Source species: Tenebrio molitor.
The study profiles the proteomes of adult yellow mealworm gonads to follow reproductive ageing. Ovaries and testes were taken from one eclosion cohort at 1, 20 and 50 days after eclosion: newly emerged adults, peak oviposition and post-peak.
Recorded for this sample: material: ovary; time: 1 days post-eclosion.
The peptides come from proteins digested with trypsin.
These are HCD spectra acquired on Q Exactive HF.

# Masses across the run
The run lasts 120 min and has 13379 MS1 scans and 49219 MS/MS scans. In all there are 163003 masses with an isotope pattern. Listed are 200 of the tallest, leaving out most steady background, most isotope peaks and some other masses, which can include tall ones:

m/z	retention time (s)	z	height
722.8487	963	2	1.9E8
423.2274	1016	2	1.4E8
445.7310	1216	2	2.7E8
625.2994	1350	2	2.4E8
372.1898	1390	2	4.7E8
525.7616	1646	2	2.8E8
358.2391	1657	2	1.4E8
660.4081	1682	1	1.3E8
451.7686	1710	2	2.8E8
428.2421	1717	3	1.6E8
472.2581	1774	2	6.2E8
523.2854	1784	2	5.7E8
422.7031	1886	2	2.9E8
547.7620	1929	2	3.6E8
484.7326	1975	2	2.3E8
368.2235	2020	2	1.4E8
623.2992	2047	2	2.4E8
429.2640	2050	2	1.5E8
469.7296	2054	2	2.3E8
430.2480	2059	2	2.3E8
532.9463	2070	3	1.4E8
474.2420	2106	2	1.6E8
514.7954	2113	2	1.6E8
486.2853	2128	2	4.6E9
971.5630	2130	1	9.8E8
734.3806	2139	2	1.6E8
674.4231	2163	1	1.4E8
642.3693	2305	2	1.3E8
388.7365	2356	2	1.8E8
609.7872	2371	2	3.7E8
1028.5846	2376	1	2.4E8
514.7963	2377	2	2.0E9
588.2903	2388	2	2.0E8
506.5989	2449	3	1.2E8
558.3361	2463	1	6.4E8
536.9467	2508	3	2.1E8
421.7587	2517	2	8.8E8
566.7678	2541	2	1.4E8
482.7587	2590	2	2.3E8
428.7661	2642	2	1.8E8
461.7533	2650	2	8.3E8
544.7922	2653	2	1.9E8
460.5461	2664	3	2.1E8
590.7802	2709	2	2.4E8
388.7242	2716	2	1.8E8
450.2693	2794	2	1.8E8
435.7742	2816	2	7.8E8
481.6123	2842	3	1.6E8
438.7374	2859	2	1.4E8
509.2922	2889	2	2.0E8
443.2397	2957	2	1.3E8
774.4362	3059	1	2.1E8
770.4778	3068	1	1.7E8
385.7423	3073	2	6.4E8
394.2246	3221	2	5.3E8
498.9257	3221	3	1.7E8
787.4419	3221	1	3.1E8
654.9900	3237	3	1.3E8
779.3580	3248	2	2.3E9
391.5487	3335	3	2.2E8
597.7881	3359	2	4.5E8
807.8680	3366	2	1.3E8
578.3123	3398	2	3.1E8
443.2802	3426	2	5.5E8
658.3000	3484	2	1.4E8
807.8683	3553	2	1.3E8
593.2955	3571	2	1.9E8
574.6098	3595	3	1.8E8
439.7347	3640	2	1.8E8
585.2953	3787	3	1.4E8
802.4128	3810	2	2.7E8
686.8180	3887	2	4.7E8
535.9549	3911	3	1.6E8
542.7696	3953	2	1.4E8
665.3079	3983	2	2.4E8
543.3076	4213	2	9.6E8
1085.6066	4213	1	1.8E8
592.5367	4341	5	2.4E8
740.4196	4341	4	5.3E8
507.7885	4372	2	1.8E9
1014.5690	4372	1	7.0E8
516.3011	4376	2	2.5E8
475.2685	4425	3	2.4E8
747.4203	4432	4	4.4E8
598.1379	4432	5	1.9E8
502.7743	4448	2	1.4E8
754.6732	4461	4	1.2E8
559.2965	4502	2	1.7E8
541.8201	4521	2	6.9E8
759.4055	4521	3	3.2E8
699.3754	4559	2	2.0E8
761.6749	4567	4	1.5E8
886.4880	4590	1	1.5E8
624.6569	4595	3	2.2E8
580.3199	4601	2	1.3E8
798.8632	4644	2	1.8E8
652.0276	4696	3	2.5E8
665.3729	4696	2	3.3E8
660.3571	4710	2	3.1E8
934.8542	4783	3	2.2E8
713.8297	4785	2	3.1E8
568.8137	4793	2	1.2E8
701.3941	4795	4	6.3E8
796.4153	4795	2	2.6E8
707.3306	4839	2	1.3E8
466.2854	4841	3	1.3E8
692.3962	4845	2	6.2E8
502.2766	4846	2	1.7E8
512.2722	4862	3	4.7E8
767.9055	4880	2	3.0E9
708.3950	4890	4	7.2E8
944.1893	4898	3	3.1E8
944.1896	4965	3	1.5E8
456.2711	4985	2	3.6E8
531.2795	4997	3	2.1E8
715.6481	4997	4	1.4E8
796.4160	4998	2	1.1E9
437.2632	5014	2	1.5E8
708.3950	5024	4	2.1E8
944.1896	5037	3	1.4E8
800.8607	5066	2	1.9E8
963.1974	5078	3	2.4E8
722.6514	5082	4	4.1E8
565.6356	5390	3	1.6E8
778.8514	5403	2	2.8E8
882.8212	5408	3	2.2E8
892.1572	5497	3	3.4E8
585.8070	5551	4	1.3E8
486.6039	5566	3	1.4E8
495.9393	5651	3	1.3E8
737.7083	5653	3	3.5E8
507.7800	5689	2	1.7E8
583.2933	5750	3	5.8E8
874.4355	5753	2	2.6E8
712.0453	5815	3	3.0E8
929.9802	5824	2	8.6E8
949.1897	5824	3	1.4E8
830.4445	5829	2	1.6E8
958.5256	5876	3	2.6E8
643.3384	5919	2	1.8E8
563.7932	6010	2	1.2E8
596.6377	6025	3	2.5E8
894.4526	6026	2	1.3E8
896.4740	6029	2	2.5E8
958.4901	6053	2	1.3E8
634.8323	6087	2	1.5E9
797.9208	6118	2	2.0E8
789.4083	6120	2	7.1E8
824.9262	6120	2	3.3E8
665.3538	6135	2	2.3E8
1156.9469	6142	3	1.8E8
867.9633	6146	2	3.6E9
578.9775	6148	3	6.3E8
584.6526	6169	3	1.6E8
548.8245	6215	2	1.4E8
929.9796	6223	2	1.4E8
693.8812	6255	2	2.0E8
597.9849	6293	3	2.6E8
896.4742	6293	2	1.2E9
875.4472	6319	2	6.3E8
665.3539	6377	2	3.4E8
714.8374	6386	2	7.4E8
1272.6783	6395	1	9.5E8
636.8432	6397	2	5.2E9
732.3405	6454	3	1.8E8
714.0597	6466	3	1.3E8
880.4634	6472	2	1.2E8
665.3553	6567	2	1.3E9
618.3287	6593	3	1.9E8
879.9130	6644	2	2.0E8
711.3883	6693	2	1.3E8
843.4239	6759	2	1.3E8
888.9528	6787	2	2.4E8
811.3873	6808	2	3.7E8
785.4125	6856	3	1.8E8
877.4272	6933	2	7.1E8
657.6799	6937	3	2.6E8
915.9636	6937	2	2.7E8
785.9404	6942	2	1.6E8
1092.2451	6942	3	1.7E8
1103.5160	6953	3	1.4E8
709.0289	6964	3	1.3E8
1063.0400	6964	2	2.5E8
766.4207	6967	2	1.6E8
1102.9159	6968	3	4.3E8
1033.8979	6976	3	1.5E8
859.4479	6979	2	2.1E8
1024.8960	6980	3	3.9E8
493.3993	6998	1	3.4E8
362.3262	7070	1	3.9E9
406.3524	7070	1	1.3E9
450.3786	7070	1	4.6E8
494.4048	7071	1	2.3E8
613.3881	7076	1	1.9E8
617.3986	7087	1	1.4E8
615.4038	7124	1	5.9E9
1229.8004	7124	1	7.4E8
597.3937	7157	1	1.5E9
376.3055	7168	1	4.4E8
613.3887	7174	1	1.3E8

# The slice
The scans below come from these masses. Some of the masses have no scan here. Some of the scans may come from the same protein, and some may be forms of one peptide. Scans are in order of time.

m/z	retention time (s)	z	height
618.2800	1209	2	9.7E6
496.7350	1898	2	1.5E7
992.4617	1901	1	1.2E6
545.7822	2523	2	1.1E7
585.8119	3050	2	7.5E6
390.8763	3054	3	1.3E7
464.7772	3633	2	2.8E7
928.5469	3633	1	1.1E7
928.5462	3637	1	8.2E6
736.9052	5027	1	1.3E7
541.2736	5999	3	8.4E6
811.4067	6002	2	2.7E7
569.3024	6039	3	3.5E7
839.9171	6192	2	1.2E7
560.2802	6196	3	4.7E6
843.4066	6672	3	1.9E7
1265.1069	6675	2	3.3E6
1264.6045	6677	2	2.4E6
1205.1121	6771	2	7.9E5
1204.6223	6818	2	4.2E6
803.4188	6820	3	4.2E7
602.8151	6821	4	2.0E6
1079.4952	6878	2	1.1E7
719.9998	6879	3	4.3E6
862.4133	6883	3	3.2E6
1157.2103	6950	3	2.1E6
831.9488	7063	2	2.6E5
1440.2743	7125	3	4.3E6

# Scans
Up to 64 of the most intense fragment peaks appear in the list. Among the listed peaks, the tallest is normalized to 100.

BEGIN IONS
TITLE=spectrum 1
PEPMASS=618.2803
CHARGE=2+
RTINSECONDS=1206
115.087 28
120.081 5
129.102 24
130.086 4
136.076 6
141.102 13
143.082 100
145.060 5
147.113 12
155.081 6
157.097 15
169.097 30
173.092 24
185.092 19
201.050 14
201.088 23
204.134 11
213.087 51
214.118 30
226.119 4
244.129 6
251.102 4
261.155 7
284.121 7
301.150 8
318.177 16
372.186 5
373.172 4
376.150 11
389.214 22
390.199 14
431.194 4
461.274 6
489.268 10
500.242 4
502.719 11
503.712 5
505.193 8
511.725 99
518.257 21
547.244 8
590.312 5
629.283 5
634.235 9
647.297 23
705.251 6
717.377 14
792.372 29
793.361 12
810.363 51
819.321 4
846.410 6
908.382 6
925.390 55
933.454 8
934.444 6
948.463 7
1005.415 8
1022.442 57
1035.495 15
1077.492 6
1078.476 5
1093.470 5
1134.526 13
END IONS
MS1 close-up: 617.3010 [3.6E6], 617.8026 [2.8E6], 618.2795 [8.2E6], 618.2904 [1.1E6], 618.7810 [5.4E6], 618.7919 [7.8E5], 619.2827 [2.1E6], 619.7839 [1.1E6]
Proposed peptide: AAAPDYEEANGK
Reliability: 99%
Labelled peaks:
147.11  y1
204.13  y2
318.18  y3
389.21  y4
518.26  y5
647.30  y6
810.36  y7
925.39  y8
1022.44  y9
511.73  y9^2
1093.47  y10
547.24  y10^2
143.08  b2
214.12  b3
129.10  y1-H2O
130.09  y1-NH3
301.15  y3-NH3
372.19  y4-NH3
500.24  y5-H2O
629.28  y6-H2O
1005.42  y9-NH3
502.72  y9-H2O^2
115.09  a2
141.10  AP-CO internal
169.10  AP internal
173.09  EA-CO internal
185.09  PD-CO internal
201.09  EA internal
213.09  PD internal
376.15  PDY internal
505.19  PDYE internal
634.24  PDYEE internal
136.08  immonium Y
Likely interfering peptide: VGGSSEVEVNEK, 2+, precursor 617.30. Ions: b2 157.10, y3 390.20, y4 489.27, y6 717.38, y8 933.45, y11 1134.53

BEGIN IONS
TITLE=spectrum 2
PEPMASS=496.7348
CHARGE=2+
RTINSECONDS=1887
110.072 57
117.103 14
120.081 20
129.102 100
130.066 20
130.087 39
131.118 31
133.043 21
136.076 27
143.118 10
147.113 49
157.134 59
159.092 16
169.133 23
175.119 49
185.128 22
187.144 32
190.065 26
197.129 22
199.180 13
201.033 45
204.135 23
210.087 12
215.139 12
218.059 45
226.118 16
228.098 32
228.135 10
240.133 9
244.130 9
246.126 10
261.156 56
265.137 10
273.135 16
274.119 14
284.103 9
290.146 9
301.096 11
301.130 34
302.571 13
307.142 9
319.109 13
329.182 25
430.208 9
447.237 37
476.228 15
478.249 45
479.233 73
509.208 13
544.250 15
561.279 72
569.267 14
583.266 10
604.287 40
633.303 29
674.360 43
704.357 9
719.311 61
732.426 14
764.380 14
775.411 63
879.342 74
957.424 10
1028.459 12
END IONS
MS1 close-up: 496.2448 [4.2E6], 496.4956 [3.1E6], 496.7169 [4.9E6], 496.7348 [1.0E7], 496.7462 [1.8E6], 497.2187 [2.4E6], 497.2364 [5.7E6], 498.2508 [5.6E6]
Proposed peptide: GC[+57.0215]TINWNK
Reliability: 99%
Labelled peaks:
147.11  y1
261.16  y2
447.24  y3
561.28  y4
674.36  y5
775.41  y6
218.06  b2
319.11  b3
129.10  y1-H2O
130.09  y1-NH3
244.13  y2-NH3
430.21  y3-NH3
544.25  y4-NH3
301.10  b3-H2O
190.07  a2
329.18  TIN internal
133.04  immonium C(cam)
159.09  immonium W

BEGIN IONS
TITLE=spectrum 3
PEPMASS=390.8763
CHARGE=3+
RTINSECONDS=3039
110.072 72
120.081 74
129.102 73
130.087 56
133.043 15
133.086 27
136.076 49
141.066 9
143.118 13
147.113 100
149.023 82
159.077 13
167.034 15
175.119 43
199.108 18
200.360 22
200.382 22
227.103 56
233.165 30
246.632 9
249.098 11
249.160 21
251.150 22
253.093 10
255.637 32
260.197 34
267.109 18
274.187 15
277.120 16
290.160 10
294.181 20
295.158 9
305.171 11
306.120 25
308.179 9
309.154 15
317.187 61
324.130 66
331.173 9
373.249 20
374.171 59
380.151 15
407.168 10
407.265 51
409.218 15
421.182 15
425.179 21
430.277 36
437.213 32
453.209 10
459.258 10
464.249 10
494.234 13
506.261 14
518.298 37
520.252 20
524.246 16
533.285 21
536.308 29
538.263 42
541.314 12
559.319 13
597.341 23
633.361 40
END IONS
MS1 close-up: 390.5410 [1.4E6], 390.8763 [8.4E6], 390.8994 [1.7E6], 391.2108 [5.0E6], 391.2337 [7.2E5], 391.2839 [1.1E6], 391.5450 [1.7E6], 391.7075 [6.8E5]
Proposed peptide: GEHLTPEFIK
Reliability: 99%
Labelled peaks:
147.11  y1
260.20  y2
407.27  y3
536.31  y4
633.36  y5
317.19  y5^2
324.13  b3
437.21  b4
538.26  b5
129.10  y1-H2O
130.09  y1-NH3
518.30  y4-H2O
308.18  y5-H2O^2
306.12  b3-H2O
520.25  b5-H2O
309.15  b6-H2O^2
159.08  a2
409.22  a4
199.11  TP internal
227.10  PE internal
249.10  EH-H2O internal
251.15  HL internal
267.11  EH internal
277.12  EF internal
374.17  PEF internal
110.07  immonium H
120.08  immonium F

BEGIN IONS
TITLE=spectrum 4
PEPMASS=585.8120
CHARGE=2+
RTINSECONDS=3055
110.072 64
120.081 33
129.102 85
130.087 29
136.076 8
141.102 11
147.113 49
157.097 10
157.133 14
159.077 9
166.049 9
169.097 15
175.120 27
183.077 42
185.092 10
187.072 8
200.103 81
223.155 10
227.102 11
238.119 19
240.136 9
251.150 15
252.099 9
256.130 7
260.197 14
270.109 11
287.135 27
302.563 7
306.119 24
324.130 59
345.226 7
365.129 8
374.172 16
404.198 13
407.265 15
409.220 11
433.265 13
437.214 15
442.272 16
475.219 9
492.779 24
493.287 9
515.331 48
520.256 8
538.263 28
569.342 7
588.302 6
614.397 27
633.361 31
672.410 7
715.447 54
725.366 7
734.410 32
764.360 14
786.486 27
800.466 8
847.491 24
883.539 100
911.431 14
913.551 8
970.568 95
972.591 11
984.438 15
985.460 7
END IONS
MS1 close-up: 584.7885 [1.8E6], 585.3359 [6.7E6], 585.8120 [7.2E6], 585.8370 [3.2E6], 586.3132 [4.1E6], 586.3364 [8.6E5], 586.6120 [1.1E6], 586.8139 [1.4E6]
Same neutral mass as scan 3, in a different charge state and at about the same time. Recurring here: scan 3's b3, b4, b5, y1, y2, y3 and y5.
Proposed peptide: GEHLTPEFIK
Reliability: 99%
Labelled peaks:
147.11  y1
260.20  y2
407.27  y3
633.36  y5
734.41  y6
847.49  y7
492.78  y8^2
187.07  b2
324.13  b3
437.21  b4
538.26  b5
764.36  b7
911.43  b8
129.10  y1-H2O
130.09  y1-NH3
306.12  b3-H2O
520.26  b5-H2O
159.08  a2
409.22  a4
374.17  PEF internal
475.22  TPEF internal
110.07  immonium H
120.08  immonium F
Likely interfering peptide: AQSPATVGLAVR, 2+, precursor 585.34. Ions: y1 175.12, b2 200.10, b3 287.14, y3 345.23, y5 515.33, y6 614.40, y7 715.45, y8 786.49, y9 883.54, y10 970.57

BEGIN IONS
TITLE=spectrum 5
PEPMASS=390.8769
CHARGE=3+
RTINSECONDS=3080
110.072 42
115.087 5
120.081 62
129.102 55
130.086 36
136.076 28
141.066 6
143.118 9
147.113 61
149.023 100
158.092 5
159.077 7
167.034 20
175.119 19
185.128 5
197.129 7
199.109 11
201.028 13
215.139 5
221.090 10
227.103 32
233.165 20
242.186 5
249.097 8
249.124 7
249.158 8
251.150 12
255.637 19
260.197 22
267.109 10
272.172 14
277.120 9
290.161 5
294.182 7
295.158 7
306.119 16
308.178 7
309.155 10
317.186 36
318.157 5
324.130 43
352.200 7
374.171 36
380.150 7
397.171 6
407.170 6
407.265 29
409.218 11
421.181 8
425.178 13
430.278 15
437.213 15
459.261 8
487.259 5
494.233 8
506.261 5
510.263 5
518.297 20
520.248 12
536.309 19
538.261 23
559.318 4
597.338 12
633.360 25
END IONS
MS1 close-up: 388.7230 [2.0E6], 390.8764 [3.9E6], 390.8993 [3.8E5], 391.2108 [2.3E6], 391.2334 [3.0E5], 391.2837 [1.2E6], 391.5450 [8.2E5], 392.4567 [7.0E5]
Same neutral mass as scan 4, at another charge and at about the same time. Recurring here: scan 4's b3, b4, b5, y1, y2, y3 and y5.
Proposed peptide: GEHLTPEFIK
Reliability: 99%
Labelled peaks:
147.11  y1
260.20  y2
407.27  y3
536.31  y4
633.36  y5
317.19  y5^2
324.13  b3
437.21  b4
538.26  b5
318.16  b6^2
129.10  y1-H2O
130.09  y1-NH3
242.19  y2-H2O
518.30  y4-H2O
308.18  y5-H2O^2
306.12  b3-H2O
520.25  b5-H2O
309.16  b6-H2O^2
159.08  a2
409.22  a4
510.26  a5
197.13  LT-H2O internal
199.11  TP internal
215.14  LT internal
227.10  PE internal
249.10  EH-H2O internal
249.12  EF-CO internal
251.15  HL internal
267.11  EH internal
277.12  EF internal
352.20  HLT internal
374.17  PEF internal
487.26  PEFI internal
110.07  immonium H
120.08  immonium F

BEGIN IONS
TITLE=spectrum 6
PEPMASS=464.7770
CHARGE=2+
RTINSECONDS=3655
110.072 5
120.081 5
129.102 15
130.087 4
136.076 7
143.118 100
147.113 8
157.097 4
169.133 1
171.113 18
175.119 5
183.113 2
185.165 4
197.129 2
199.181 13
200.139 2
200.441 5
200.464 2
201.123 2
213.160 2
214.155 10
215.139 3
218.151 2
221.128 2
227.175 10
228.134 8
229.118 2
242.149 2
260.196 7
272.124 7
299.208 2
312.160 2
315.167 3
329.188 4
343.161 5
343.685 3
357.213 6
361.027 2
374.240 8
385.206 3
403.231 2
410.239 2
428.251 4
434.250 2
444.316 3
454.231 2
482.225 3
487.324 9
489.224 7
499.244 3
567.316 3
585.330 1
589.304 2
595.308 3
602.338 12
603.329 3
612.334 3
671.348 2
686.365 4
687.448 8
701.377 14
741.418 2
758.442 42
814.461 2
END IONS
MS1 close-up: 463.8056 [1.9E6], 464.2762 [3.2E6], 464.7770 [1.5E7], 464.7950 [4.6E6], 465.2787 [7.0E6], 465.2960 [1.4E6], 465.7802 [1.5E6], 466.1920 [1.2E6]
Proposed peptide: AVGVDLNLK
Reliability: 99%
Labelled peaks:
147.11  y1
260.20  y2
374.24  y3
487.32  y4
758.44  y7
171.11  b2
228.13  b3
129.10  y1-H2O
130.09  y1-NH3
357.21  y3-NH3
585.33  y5-NH3
741.42  y7-NH3
143.12  a2
200.14  a3
157.10  VG internal
201.12  DL-CO internal
229.12  DL internal
272.12  GVD internal
343.16  DLN internal
385.21  GVDL internal

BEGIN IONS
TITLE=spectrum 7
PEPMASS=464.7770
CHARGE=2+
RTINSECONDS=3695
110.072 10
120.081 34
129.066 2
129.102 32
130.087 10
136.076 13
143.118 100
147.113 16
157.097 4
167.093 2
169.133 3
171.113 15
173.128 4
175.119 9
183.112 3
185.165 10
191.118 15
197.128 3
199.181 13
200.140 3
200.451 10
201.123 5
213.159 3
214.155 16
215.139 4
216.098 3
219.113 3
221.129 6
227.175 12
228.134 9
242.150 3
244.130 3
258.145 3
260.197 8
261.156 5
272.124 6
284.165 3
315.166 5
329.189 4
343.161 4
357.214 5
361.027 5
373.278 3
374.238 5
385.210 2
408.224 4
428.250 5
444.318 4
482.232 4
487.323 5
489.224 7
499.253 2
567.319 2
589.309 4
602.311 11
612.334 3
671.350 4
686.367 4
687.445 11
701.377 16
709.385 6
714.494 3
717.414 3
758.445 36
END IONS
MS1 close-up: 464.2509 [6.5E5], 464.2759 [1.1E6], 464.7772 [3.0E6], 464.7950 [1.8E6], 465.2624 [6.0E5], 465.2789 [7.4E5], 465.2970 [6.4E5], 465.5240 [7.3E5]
The same precursor as scan 6. The peaks in common include scan 6's b2, b3, y1, y2, y3, y4 and y7.
Proposed peptide: AVGVDLNLK
Reliability: 98%
Labelled peaks:
147.11  y1
260.20  y2
374.24  y3
487.32  y4
758.45  y7
171.11  b2
228.13  b3
129.10  y1-H2O
130.09  y1-NH3
357.21  y3-NH3
143.12  a2
200.14  a3
272.12  GVD internal
343.16  DLN internal
385.21  GVDL internal

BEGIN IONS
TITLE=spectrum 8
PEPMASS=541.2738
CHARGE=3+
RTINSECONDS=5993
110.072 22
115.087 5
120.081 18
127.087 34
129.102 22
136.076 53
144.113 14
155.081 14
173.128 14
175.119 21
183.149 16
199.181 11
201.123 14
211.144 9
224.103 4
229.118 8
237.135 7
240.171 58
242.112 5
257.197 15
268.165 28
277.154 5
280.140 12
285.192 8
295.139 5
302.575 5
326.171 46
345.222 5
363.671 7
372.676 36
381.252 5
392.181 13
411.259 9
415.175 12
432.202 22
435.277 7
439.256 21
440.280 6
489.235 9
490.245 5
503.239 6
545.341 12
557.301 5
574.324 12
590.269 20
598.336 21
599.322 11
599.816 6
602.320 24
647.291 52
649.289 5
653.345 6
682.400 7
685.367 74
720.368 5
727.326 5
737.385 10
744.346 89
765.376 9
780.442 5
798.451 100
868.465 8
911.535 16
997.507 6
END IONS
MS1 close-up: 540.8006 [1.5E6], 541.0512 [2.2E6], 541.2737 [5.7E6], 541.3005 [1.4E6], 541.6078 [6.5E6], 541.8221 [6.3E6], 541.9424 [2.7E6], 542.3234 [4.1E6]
Proposed peptide: PIDLYYLPGSAPC[+57.0215]R
Reliability: 99%
Labelled peaks:
175.12  y1
432.20  y3
503.24  y4
590.27  y5
647.29  y6
744.35  y7
372.68  y7^2
211.14  b2
326.17  b3
439.26  b4
602.32  b5
765.38  b6
415.18  y3-NH3
727.33  y7-NH3
363.67  y7-H2O^2
183.15  a2
411.26  a4
574.32  a5
737.39  a6
224.10  PGS-H2O internal
242.11  PGS internal
268.17  LPG internal
392.18  DLY internal
136.08  immonium Y

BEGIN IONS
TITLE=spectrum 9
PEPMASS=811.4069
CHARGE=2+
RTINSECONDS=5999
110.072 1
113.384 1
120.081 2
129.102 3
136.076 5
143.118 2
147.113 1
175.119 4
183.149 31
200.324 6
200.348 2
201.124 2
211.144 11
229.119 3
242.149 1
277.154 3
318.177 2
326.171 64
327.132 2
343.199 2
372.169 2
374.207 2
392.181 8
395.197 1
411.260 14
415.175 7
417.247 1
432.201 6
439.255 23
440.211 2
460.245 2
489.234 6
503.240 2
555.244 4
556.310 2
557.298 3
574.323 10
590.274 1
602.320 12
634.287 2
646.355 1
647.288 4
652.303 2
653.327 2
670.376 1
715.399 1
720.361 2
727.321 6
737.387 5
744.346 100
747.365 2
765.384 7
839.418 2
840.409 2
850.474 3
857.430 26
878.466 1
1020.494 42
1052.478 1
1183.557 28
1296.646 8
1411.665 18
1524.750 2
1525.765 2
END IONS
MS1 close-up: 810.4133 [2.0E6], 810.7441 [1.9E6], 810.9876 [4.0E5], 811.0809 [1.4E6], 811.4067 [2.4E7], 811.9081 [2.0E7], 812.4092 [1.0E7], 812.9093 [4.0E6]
The same neutral mass as scan 8, at another charge and at about the same time. Shared peaks include scan 8's b5, b6, y1, y3, y4, y5, y6 and y7.
Proposed peptide: PIDLYYLPGSAPC[+57.0215]R
Reliability: 99%
Labelled peaks:
175.12  y1
432.20  y3
503.24  y4
590.27  y5
647.29  y6
744.35  y7
857.43  y8
1020.49  y9
1183.56  y10
1296.65  y11
1411.67  y12
1524.75  y13
211.14  b2
326.17  b3
439.26  b4
602.32  b5
765.38  b6
878.47  b7
415.18  y3-NH3
727.32  y7-NH3
839.42  y8-H2O
840.41  y8-NH3
747.37  b6-H2O
183.15  a2
411.26  a4
574.32  a5
737.39  a6
850.47  a7
201.12  ID-CO internal
229.12  ID internal
277.15  LY internal
327.13  YY internal
374.21  YLP internal
392.18  DLY internal
555.24  DLYY internal
136.08  immonium Y
1525.77  y13+i

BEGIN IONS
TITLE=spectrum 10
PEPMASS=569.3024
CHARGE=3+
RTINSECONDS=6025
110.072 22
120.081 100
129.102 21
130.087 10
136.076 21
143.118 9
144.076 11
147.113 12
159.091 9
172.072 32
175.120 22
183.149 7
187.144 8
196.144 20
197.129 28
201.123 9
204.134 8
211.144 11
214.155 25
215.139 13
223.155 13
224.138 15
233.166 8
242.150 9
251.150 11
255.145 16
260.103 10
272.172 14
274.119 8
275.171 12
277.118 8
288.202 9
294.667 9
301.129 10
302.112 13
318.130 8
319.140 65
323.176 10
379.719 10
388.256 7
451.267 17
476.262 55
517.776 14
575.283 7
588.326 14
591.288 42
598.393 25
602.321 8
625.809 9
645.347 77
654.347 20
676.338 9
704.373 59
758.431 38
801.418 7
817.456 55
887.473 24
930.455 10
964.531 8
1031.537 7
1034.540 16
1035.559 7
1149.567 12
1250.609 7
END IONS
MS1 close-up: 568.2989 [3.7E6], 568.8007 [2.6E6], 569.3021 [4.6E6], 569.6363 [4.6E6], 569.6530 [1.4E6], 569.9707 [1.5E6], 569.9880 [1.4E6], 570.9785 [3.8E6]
Proposed peptide: QLLTTDFEIGHYIR
Reliability: 99%
Labelled peaks:
175.12  y1
288.20  y2
451.27  y3
588.33  y4
294.67  y4^2
645.35  y5
323.18  y5^2
758.43  y6
379.72  y6^2
887.47  y7
1034.54  y8
517.78  y8^2
1149.57  y9
575.28  y9^2
1250.61  y10
625.81  y10^2
676.34  y11^2
242.15  b2
224.14  b2-H2O
654.35  b6-H2O
801.42  b7-H2O
930.46  b8-H2O
214.16  a2
187.14  LT-CO internal
197.13  LT-H2O internal
215.14  LT internal
277.12  FE internal
301.13  HY internal
318.13  TTD internal
110.07  immonium H
120.08  immonium F
136.08  immonium Y

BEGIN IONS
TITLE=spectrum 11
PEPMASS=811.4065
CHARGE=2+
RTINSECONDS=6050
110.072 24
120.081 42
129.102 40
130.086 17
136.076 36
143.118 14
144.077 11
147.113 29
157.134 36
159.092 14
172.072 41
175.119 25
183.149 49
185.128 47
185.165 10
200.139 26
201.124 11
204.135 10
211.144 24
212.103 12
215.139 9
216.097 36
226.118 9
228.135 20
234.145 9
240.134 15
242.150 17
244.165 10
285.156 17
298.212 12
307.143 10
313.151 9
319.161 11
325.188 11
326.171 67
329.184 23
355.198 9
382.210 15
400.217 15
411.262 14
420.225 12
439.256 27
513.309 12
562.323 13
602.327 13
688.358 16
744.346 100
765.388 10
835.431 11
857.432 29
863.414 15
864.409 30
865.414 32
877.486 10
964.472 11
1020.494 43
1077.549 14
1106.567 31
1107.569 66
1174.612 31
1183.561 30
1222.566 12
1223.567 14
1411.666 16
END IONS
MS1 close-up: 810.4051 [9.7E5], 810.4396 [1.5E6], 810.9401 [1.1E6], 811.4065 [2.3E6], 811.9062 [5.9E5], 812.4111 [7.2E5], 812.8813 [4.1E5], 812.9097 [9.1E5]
Same precursor as scan 9. Recurring here: that scan's b4, b6, y1, y7, y8, y9, y10 and y12.
Proposed peptide: PIDLYYLPGSAPC[+57.0215]R
Reliability: 99%
Labelled peaks:
175.12  y1
744.35  y7
857.43  y8
1020.49  y9
1183.56  y10
1411.67  y12
211.14  b2
326.17  b3
439.26  b4
765.39  b6
183.15  a2
411.26  a4
216.10  GSA internal
313.15  PGSA internal
355.20  LPGS internal
136.08  immonium Y

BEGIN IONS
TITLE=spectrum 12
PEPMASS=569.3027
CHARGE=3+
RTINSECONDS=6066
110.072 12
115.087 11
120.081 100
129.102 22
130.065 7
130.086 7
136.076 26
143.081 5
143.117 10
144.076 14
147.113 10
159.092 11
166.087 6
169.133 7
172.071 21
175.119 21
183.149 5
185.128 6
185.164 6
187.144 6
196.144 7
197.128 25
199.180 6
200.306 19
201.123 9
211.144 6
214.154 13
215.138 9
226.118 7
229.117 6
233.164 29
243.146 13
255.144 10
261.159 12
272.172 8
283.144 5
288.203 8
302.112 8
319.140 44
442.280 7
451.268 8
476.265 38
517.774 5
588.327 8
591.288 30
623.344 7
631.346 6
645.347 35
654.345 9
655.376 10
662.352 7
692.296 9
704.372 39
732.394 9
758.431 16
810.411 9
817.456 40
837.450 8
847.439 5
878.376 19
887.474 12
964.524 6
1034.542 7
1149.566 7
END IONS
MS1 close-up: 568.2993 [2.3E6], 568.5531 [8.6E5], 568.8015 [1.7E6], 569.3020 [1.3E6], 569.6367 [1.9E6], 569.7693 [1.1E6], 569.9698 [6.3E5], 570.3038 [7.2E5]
The same precursor as scan 10. Shared peaks include scan 10's y3, y4, y5, y6, y7, y8, y8^2 and y9.
Proposed peptide: QLLTTDFEIGHYIR
Reliability: 99%
Labelled peaks:
175.12  y1
288.20  y2
451.27  y3
588.33  y4
645.35  y5
758.43  y6
887.47  y7
1034.54  y8
517.77  y8^2
1149.57  y9
654.35  b6-H2O
214.15  a2
110.07  immonium H
120.08  immonium F
136.08  immonium Y

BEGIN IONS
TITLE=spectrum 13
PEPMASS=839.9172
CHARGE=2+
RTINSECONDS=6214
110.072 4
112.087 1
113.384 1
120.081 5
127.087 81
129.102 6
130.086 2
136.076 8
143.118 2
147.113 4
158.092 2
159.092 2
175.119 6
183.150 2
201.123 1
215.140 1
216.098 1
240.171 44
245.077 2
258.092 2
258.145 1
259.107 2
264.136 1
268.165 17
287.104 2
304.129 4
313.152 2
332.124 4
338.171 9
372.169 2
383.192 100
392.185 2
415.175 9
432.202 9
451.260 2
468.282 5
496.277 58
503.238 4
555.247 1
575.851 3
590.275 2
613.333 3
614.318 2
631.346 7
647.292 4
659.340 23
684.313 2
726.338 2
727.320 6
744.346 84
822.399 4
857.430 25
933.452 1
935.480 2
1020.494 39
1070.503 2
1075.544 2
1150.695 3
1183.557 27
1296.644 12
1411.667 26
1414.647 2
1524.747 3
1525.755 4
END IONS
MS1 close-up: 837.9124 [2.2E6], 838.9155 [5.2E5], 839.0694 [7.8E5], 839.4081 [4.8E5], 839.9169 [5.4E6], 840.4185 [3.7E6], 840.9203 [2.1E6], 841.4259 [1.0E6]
Compared with scan 8, the neutral mass is about 57.02 Da heavier. Recurring here: scan 8's y1, y3, y4, y5, y6 and y7. Shifted by that mass: that scan's b2 to 268.17, b3 to 383.19, b4 to 496.28, b5 to 659.34, b6 to 822.40.
Proposed peptide: [+57.0215]-PIDLYYLPGSAPC[+57.0215]R
Reliability: 90%
Labelled peaks:
175.12  y1
432.20  y3
503.24  y4
590.28  y5
647.29  y6
744.35  y7
857.43  y8
1020.49  y9
1183.56  y10
1296.64  y11
1411.67  y12
1524.75  y13
268.17  b2
383.19  b3
496.28  b4
659.34  b5
822.40  b6
935.48  b7
158.09  y1-NH3
415.18  y3-NH3
726.34  y7-H2O
727.32  y7-NH3
127.09  a1
240.17  a2
468.28  a4
631.35  a5
216.10  GSA internal
258.09  PC[+57.0215] internal
313.15  PGSA internal
392.19  DLY internal
555.25  DLYY internal
112.09  immonium R-NH3
136.08  immonium Y
1525.76  y13+i

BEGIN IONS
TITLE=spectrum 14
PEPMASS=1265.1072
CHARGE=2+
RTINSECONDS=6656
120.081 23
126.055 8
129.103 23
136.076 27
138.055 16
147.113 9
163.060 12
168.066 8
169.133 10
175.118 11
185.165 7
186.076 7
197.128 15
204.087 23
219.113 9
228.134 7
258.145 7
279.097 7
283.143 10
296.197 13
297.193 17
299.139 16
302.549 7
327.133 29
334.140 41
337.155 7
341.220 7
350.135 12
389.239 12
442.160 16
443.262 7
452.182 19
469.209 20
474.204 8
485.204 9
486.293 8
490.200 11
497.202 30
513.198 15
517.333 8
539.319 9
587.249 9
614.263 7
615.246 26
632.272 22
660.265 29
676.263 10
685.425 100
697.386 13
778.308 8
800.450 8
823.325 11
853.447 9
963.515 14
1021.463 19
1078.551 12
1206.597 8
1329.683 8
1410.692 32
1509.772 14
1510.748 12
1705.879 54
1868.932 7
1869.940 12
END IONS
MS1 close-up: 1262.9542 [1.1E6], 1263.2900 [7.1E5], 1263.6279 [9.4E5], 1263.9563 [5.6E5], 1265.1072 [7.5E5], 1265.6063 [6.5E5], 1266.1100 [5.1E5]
Proposed peptide: FADYYYPVVFGGADYDPAKLEK with an M+1 precursor
Reliability: 99%
Labelled peaks:
147.11  y1
389.24  y3
517.33  y4
685.43  y6
800.45  y7
963.52  y8
1078.55  y9
1206.60  y11
1410.69  y13
1509.77  y14
1705.88  y16
853.45  y16^2
1868.93  y17
219.11  b2
334.14  b3
497.20  b4
660.27  b5
823.33  b6
129.10  y1-H2O
258.15  y2-H2O
469.21  a4
632.27  a5
169.13  PV-CO internal
197.13  PV internal
279.10  DY internal
296.20  PVV internal
297.19  PAK internal
299.14  YY-CO internal
327.13  YY internal
350.14  ADY internal
442.16  DYY internal
443.26  PVVF internal
490.20  YYY internal
513.20  ADYY internal
539.32  PAKLE internal
587.25  YYYP internal
120.08  immonium F
136.08  immonium Y
1869.94  y17+i

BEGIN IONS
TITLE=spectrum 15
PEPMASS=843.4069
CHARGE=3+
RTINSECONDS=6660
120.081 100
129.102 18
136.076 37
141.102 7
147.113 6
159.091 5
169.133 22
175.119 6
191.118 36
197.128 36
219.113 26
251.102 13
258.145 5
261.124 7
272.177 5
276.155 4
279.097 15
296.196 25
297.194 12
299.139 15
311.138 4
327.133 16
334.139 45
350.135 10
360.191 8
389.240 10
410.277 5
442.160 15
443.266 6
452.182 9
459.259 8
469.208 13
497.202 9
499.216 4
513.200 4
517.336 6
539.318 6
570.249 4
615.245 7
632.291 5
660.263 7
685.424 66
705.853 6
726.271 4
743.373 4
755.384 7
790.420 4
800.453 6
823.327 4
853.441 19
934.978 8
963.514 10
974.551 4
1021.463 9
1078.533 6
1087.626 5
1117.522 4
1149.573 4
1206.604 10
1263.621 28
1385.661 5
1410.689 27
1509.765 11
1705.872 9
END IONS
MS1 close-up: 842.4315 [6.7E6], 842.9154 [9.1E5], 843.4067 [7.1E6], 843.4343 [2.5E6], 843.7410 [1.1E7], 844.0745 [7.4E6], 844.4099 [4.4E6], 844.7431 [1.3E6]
Proposed peptide: FADYYYPVVFGGADYDPAKLEK
Reliability: 99%
Labelled peaks:
147.11  y1
276.16  y2
389.24  y3
517.34  y4
685.42  y6
800.45  y7
963.51  y8
1078.53  y9
1149.57  y10
1206.60  y11
1263.62  y12
1410.69  y13
705.85  y13^2
1509.77  y14
755.38  y14^2
1705.87  y16
853.44  y16^2
934.98  y17^2
219.11  b2
334.14  b3
497.20  b4
660.26  b5
823.33  b6
129.10  y1-H2O
258.15  y2-H2O
191.12  a2
469.21  a4
169.13  PV-CO internal
197.13  PV internal
251.10  DY-CO internal
261.12  YP internal
279.10  DY internal
296.20  PVV internal
297.19  PAK internal
299.14  YY-CO internal
327.13  YY internal
350.14  ADY internal
360.19  YPV internal
410.28  PAKL internal
442.16  DYY internal
443.27  PVVF internal
459.26  YPVV internal
513.20  ADYY internal
539.32  PAKLE internal
120.08  immonium F
136.08  immonium Y

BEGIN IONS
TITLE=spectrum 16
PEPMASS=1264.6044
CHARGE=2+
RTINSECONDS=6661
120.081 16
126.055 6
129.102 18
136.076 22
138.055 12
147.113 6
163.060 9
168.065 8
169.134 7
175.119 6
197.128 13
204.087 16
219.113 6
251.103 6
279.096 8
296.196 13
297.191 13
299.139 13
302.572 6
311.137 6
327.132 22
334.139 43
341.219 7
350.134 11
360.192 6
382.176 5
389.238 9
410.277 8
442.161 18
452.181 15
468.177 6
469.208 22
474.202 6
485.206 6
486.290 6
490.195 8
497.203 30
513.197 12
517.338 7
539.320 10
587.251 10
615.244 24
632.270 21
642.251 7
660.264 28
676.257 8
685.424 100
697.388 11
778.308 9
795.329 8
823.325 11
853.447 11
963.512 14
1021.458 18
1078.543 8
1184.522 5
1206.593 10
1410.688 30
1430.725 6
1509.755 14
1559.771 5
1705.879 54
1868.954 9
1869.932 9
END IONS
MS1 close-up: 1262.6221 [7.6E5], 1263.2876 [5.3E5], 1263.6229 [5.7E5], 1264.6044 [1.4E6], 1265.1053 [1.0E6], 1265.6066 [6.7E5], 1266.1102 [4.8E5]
Same neutral mass as scan 15, at another charge and at about the same time. Recurring here: scan 15's y6, y8, y9, y11, y13, y14, y16 and y16^2.
Proposed peptide: FADYYYPVVFGGADYDPAKLEK
Reliability: 99%
Labelled peaks:
147.11  y1
389.24  y3
517.34  y4
685.42  y6
963.51  y8
1078.54  y9
1206.59  y11
1410.69  y13
1509.76  y14
1705.88  y16
853.45  y16^2
1868.95  y17
219.11  b2
334.14  b3
497.20  b4
660.26  b5
823.33  b6
129.10  y1-H2O
642.25  b5-H2O
469.21  a4
632.27  a5
795.33  a6
169.13  PV-CO internal
197.13  PV internal
251.10  DY-CO internal
279.10  DY internal
296.20  PVV internal
297.19  PAK internal
299.14  YY-CO internal
327.13  YY internal
350.13  ADY internal
360.19  YPV internal
410.28  PAKL internal
442.16  DYY internal
490.20  YYY internal
513.20  ADYY internal
539.32  PAKLE internal
587.25  YYYP internal
120.08  immonium F
136.08  immonium Y

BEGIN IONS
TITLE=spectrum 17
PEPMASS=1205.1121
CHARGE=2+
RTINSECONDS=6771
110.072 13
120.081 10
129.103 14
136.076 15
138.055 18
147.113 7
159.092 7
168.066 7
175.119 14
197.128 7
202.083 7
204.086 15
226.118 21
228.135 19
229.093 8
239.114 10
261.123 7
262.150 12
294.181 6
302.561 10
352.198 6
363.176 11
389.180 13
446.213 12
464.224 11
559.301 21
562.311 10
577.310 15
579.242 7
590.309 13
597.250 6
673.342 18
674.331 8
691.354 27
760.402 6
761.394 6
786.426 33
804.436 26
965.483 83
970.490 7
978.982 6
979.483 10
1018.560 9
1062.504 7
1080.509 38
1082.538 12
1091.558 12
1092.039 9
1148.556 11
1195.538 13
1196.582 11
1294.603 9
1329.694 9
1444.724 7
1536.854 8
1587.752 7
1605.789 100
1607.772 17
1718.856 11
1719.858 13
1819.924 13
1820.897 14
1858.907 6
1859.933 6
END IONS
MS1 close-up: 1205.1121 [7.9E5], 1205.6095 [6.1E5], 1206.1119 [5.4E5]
Proposed peptide: INPQHTIPTLVDN[+0.9840]GFALWESR
Reliability: 99%
Labelled peaks:
175.12  y1
262.15  y2
761.39  y6
965.48  y8
1080.51  y9
1195.54  y10
1294.60  y11
1605.79  y14
1718.86  y15
1819.92  y16
978.98  y17^2
1091.56  y19^2
1148.56  y20^2
228.14  b2
590.31  b5
691.35  b6
804.44  b7
1329.69  b12
1444.72  b13
1719.86  b16
1062.50  y9-H2O
1587.75  y14-H2O
970.49  y17-NH3^2
1082.54  y19-H2O^2
673.34  b6-H2O
674.33  b6-NH3
786.43  b7-H2O
562.31  a5
1196.58  precursor-NH3^2
226.12  PQ internal
239.11  HT internal
352.20  HTI internal
363.18  PQH internal
464.22  PQHT internal
577.31  PQHTI internal
110.07  immonium H
120.08  immonium F
159.09  immonium W
979.48  y17^2+i

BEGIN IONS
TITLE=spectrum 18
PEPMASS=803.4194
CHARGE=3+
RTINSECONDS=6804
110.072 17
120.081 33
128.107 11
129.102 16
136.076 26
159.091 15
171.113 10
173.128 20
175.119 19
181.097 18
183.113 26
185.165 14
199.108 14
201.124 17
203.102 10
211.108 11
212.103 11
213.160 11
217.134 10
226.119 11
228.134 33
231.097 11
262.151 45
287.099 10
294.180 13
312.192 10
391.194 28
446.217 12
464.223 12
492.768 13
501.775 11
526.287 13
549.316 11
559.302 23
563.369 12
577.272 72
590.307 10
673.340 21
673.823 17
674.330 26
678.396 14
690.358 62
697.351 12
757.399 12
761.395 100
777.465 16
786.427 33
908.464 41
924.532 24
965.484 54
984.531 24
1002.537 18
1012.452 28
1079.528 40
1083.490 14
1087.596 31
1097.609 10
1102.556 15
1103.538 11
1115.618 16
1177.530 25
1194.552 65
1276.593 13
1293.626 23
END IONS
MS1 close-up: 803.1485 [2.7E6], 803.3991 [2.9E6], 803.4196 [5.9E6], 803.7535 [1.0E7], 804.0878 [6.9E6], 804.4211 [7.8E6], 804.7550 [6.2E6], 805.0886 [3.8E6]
Compared with scan 17, the neutral mass is about 0.97 Da lighter. Recurring here: scan 17's b2, b5, y1, y2, y6 and y8. Shifted by that mass: scan 17's y9 to 1079.53, y10 to 1194.55, y11 to 1293.63.
Proposed peptide: INPQHTIPTLVDNGFALWESR
Reliability: 99%
Labelled peaks:
175.12  y1
262.15  y2
391.19  y3
577.27  y4
690.36  y5
761.40  y6
908.46  y7
965.48  y8
1079.53  y9
1194.55  y10
1293.63  y11
228.13  b2
590.31  b5
1002.54  b9
501.78  b9^2
1115.62  b10
446.22  y7-NH3^2
1177.53  y10-NH3
1276.59  y11-NH3
211.11  b2-NH3
673.34  b6-H2O
674.33  b6-NH3
786.43  b7-H2O
984.53  b9-H2O
492.77  b9-H2O^2
1097.61  b10-H2O
171.11  PT-CO internal
181.10  PT-H2O internal
185.17  LV-CO internal
199.11  PT internal
212.10  NP internal
213.16  LV internal
226.12  PQ internal
287.10  DNG internal
294.18  TIP-H2O internal
312.19  TIP internal
464.22  PQHT internal
526.29  PTLVD internal
110.07  immonium H
120.08  immonium F
159.09  immonium W

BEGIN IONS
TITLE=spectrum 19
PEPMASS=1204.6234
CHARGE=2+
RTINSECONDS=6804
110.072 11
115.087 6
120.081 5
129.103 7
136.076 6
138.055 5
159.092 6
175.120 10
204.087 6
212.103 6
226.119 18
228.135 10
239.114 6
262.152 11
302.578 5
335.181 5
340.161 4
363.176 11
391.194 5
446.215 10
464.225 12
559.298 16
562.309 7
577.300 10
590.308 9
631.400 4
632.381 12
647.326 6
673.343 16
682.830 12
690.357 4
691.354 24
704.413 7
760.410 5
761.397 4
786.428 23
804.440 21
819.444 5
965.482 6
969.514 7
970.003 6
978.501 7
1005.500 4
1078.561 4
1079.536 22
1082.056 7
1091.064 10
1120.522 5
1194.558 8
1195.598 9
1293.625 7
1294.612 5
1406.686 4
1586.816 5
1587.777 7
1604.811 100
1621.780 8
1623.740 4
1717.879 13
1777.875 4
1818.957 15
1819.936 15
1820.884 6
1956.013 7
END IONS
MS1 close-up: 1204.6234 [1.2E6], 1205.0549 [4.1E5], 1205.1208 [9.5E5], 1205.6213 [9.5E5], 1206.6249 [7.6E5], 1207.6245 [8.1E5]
The same neutral mass as scan 18, in a different charge state and at about the same time. The peaks in common include that scan's y2, y3, y5, y6, y8, y9, y10 and y11.
Proposed peptide: INPQHTIPTLVDNGFALWESR
Reliability: 99%
Labelled peaks:
175.12  y1
262.15  y2
391.19  y3
690.36  y5
761.40  y6
965.48  y8
1079.54  y9
1194.56  y10
1293.63  y11
647.33  y11^2
1604.81  y14
1717.88  y15
1818.96  y16
1956.01  y17
978.50  y17^2
1091.06  y19^2
228.14  b2
590.31  b5
691.35  b6
804.44  b7
1586.82  y14-H2O
1587.78  y14-NH3
969.51  y17-H2O^2
970.00  y17-NH3^2
1082.06  y19-H2O^2
673.34  b6-H2O
786.43  b7-H2O
562.31  a5
212.10  NP internal
226.12  PQ internal
239.11  HT internal
340.16  NPQ internal
363.18  PQH internal
464.23  PQHT internal
110.07  immonium H
120.08  immonium F
159.09  immonium W

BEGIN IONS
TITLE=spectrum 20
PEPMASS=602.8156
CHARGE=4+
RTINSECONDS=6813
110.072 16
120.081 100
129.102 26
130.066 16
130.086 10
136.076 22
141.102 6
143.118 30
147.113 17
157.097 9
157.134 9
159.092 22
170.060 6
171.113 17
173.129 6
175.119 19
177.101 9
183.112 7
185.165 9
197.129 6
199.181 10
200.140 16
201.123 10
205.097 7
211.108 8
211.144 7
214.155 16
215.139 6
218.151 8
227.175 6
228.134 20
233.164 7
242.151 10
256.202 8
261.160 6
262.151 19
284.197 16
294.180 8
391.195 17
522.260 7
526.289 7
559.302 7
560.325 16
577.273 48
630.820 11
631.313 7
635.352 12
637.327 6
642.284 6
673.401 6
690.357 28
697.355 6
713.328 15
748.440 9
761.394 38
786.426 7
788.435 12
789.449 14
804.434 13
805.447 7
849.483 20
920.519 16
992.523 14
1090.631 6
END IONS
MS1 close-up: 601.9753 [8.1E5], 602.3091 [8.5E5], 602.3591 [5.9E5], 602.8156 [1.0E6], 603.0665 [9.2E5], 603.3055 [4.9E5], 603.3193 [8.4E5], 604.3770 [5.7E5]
Same neutral mass as scan 19, at another charge and at about the same time. Recurring here: scan 19's b2, b7, y1, y2, y3, y5 and y6.
Proposed peptide: INPQHTIPTLVDNGFALWESR
Reliability: 90%
Labelled peaks:
175.12  y1
262.15  y2
391.20  y3
577.27  y4
690.36  y5
761.39  y6
228.13  b2
804.43  b7
211.11  b2-NH3
786.43  b7-H2O
200.14  a2
177.10  GF-CO internal
197.13  TI-H2O internal
205.10  GF internal
211.14  IP internal
215.14  TI internal
526.29  PTLVD internal
110.07  immonium H
120.08  immonium F
159.09  immonium W

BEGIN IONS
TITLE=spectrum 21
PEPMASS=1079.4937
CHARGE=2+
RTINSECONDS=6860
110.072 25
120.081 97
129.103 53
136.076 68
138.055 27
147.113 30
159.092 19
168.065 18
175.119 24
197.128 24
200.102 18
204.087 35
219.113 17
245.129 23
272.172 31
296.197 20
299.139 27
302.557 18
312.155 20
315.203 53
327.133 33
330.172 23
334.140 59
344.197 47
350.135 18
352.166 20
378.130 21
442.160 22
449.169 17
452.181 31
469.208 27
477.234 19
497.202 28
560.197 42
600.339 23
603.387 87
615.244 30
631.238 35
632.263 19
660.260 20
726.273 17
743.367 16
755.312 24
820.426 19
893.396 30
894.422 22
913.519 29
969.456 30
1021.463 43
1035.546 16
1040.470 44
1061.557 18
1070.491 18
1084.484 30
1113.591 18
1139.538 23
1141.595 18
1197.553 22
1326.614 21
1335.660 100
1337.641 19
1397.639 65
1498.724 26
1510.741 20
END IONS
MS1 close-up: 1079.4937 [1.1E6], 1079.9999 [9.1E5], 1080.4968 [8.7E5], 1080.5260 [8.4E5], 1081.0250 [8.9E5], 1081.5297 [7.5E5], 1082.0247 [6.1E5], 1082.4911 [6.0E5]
Against scan 16, the neutral mass is about 370.22 Da lighter. Shared peaks include scan 16's b2, b3, b4, b5 and y1. Moved by the same mass: that scan's y6 to 315.20 (y3 here), y13 to 1040.47 (y10 here), y14 to 1139.54 (y11 here), y16 to 1335.66 (y13 here), y17 to 1498.72 (y14 here).
Proposed peptide: FADYYYPVVFGGADYDPAK
Reliability: 99%
Labelled peaks:
147.11  y1
315.20  y3
893.40  y9
1040.47  y10
1139.54  y11
1335.66  y13
1498.72  y14
219.11  b2
334.14  b3
497.20  b4
660.26  b5
129.10  y1-H2O
469.21  a4
1070.49  precursor-H2O^2
296.20  PVV internal
350.14  ADY internal
442.16  DYY internal
120.08  immonium F
136.08  immonium Y

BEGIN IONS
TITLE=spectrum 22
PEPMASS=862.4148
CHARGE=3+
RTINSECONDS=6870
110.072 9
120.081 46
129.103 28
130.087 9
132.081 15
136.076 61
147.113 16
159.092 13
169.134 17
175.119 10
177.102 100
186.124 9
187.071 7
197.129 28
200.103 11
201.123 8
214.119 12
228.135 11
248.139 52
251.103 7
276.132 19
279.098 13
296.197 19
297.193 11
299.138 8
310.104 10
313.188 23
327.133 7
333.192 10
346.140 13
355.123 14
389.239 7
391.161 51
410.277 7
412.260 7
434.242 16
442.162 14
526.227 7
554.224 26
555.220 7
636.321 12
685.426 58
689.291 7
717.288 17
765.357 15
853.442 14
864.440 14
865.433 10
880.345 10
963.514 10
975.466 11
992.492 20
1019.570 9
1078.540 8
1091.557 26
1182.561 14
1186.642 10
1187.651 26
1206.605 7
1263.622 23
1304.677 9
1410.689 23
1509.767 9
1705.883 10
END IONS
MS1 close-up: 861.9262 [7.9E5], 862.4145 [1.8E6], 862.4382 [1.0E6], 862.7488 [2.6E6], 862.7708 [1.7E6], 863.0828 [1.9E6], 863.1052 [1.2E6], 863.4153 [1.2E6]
Relative to scan 15, this peptide measures about 57.02 Da heavier. Shared peaks include scan 15's y8, y9, y11, y12, y13, y14, y16 and y16^2. Shifted by that mass: scan 15's b2 to 276.13, b3 to 391.16, b4 to 554.22, b5 to 717.29, b6 to 880.35.
Proposed peptide: [+57.0215]-FADYYYPVVFGGADYDPAKLEK
Reliability: 75%
Labelled peaks:
147.11  y1
389.24  y3
685.43  y6
963.51  y8
1078.54  y9
1206.61  y11
1263.62  y12
1410.69  y13
1509.77  y14
1705.88  y16
853.44  y16^2
276.13  b2
391.16  b3
554.22  b4
717.29  b5
880.35  b6
129.10  y1-H2O
130.09  y1-NH3
1182.56  y21-NH3^2
177.10  a1
248.14  a2
526.23  a4
689.29  a5
169.13  PV-CO internal
187.07  AD internal
197.13  PV internal
251.10  DY-CO internal
279.10  DY internal
296.20  PVV internal
297.19  PAK internal
299.14  YY-CO internal
327.13  YY internal
410.28  PAKL internal
442.16  DYY internal
120.08  immonium F
136.08  immonium Y

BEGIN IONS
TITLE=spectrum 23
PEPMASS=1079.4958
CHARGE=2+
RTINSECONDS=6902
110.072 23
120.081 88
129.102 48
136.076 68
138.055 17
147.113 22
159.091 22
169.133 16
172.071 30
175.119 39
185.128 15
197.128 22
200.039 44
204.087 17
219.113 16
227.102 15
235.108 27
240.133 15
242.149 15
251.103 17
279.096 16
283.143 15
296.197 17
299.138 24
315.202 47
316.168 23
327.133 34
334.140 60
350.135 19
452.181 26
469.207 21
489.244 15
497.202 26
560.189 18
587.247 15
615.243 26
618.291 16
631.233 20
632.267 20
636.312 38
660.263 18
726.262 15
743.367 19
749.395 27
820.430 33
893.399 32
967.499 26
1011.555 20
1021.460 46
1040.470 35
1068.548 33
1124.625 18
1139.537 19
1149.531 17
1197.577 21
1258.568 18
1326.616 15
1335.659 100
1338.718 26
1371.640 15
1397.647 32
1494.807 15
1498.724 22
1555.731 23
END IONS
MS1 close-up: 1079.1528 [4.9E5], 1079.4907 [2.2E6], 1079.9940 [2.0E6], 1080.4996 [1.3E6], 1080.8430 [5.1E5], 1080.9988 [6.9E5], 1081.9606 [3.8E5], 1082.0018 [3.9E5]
The same precursor as scan 21. The peaks in common include that scan's b5, y1, y3, y9, y10, y11, y13 and y14.
Proposed peptide: FADYYYPVVFGGADYDPAK
Reliability: 99%
Labelled peaks:
147.11  y1
315.20  y3
893.40  y9
1040.47  y10
1139.54  y11
1335.66  y13
1498.72  y14
219.11  b2
334.14  b3
497.20  b4
660.26  b5
129.10  y1-H2O
469.21  a4
632.27  a5
296.20  PVV internal
350.14  ADY internal
587.25  YYYP internal
120.08  immonium F
136.08  immonium Y

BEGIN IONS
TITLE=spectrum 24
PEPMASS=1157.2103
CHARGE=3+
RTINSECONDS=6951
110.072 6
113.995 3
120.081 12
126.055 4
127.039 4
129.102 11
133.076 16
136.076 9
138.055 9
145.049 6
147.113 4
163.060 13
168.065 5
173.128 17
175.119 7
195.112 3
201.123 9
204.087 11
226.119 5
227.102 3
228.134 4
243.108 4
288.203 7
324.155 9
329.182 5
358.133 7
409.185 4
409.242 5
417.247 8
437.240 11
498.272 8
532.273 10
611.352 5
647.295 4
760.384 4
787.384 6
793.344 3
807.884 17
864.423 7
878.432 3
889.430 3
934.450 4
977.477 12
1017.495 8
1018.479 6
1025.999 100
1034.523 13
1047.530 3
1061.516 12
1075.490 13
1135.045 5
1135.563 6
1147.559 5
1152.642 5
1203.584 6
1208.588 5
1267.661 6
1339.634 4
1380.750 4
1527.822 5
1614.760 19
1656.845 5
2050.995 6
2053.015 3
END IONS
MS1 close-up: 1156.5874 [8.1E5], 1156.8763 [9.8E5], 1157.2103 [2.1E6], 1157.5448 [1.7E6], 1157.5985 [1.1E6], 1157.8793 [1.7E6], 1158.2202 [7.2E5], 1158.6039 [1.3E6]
Proposed peptide: TVQNDSFFN[+0.9840]FFAPPELPENAKGEEIDDELR
Reliability: 70%
Could also be: TVQN[+0.9840]DSFFNFFAPPELPENAKGEEIDDELR (confidence 15%); TVQNDSFFNFFAPPELPENAKGEEIDDELR with an M+1 precursor (confidence 5%)
Labelled peaks for the first candidate:
175.12  y1
288.20  y2
417.25  y3
532.27  y4
647.30  y5
324.16  y5^2
760.38  y6
889.43  y7
1018.48  y8
1075.49  y9
1203.58  y10
1614.76  y14
807.88  y14^2
864.42  y15^2
977.48  y17^2
2051.00  y18
1026.00  y18^2
1061.52  y19^2
1135.05  y20^2
1208.59  y21^2
1339.63  y23^2
201.12  b2
329.18  b3
1017.50  y18-NH3^2
173.13  a2
195.11  PP internal
227.10  PE internal
228.13  VQ internal
243.11  QN internal
358.13  QND internal
437.24  PPEL internal
120.08  immonium F

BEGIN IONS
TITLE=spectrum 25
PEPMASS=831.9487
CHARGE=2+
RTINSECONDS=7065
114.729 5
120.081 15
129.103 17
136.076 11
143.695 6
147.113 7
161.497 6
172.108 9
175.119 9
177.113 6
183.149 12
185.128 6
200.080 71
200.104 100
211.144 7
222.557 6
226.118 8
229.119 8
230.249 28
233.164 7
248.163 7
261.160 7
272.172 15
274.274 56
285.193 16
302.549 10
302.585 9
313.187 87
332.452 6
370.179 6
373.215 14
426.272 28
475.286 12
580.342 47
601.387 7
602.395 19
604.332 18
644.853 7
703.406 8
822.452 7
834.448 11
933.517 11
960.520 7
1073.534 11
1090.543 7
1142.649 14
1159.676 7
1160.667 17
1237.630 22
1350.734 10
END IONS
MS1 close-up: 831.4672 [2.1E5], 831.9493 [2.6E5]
Proposed peptide: [+43.0058]-GVIIFQQMVENLTK
Reliability: 85%
Labelled peaks:
147.11  y1
248.16  y2
475.29  y4
604.33  y5
703.41  y6
834.45  y7
1090.54  y9
1237.63  y10
1350.73  y11
200.10  b2
313.19  b3
426.27  b4
129.10  y1-H2O
1073.53  y9-NH3
172.11  a2
285.19  a3
229.12  VE internal
233.16  IF-CO internal
261.16  IF internal
120.08  immonium F

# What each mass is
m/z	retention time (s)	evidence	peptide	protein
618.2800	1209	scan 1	AAAPDYEEANGK	GSTd1
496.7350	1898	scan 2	GC[+57.0215]TINWNK	Nucleosome assembly protein NAP-1 (A0A8J6HDA7)
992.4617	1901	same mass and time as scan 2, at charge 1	GC[+57.0215]TINWNK	Nucleosome assembly protein NAP-1 (A0A8J6HDA7)
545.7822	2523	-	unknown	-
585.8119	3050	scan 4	GEHLTPEFIK	GSTd1
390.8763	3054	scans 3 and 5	GEHLTPEFIK	GSTd1
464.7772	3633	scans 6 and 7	AVGVDLNLK	GSTd1
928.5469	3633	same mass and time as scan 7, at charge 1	AVGVDLNLK	GSTd1
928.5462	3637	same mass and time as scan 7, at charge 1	AVGVDLNLK	GSTd1
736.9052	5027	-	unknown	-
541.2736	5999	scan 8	PIDLYYLPGSAPC[+57.0215]R	GSTd1
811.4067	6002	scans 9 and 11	PIDLYYLPGSAPC[+57.0215]R	GSTd1
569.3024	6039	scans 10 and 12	QLLTTDFEIGHYIR	Nucleosome assembly protein NAP-1 (A0A8J6HDA7)
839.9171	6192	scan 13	[+57.0215]-PIDLYYLPGSAPC[+57.0215]R	GSTd1
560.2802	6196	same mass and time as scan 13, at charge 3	[+57.0215]-PIDLYYLPGSAPC[+57.0215]R	GSTd1
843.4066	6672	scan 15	FADYYYPVVFGGADYDPAKLEK	GSTd1
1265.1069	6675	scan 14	FADYYYPVVFGGADYDPAKLEK with an M+1 precursor	GSTd1
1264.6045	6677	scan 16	FADYYYPVVFGGADYDPAKLEK	GSTd1
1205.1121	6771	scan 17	INPQHTIPTLVDN[+0.9840]GFALWESR	GSTd1
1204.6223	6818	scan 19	INPQHTIPTLVDNGFALWESR	GSTd1
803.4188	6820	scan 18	INPQHTIPTLVDNGFALWESR	GSTd1
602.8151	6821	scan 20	INPQHTIPTLVDNGFALWESR	GSTd1
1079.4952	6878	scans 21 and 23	FADYYYPVVFGGADYDPAK	GSTd1
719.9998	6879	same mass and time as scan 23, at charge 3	FADYYYPVVFGGADYDPAK	GSTd1
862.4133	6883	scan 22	[+57.0215]-FADYYYPVVFGGADYDPAKLEK (uncertain)	GSTd1, if the peptide is right
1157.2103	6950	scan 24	TVQNDSFFN[+0.9840]FFAPPELPENAKGEEIDDELR (uncertain)	Nucleosome assembly protein NAP-1 (A0A8J6HDA7)
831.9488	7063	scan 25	[+43.0058]-GVIIFQQMVENLTK	GSTd1
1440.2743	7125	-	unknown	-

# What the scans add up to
- Scans 1, 3, 4, 5, 6, 7, 8, 9, 11, 13, 14, 15, 16, 17, 18, 19, 20, 21, 23 and 25: 8 peptides of Glutathione S-transferase delta (GSTd1, A0A077CXE3). These scans cover residues 2-15, 23-31, 38-68, 110-131 and 190-215 of its 216 residues. Scan 22 may belong here too.
- Scans 2, 10, 12 and 24: 3 peptides of Nucleosome assembly protein NAP-1 (GEV33_010824, A0A8J6HDA7). These scans cover residues 250-257 and 284-327 of its 382 residues.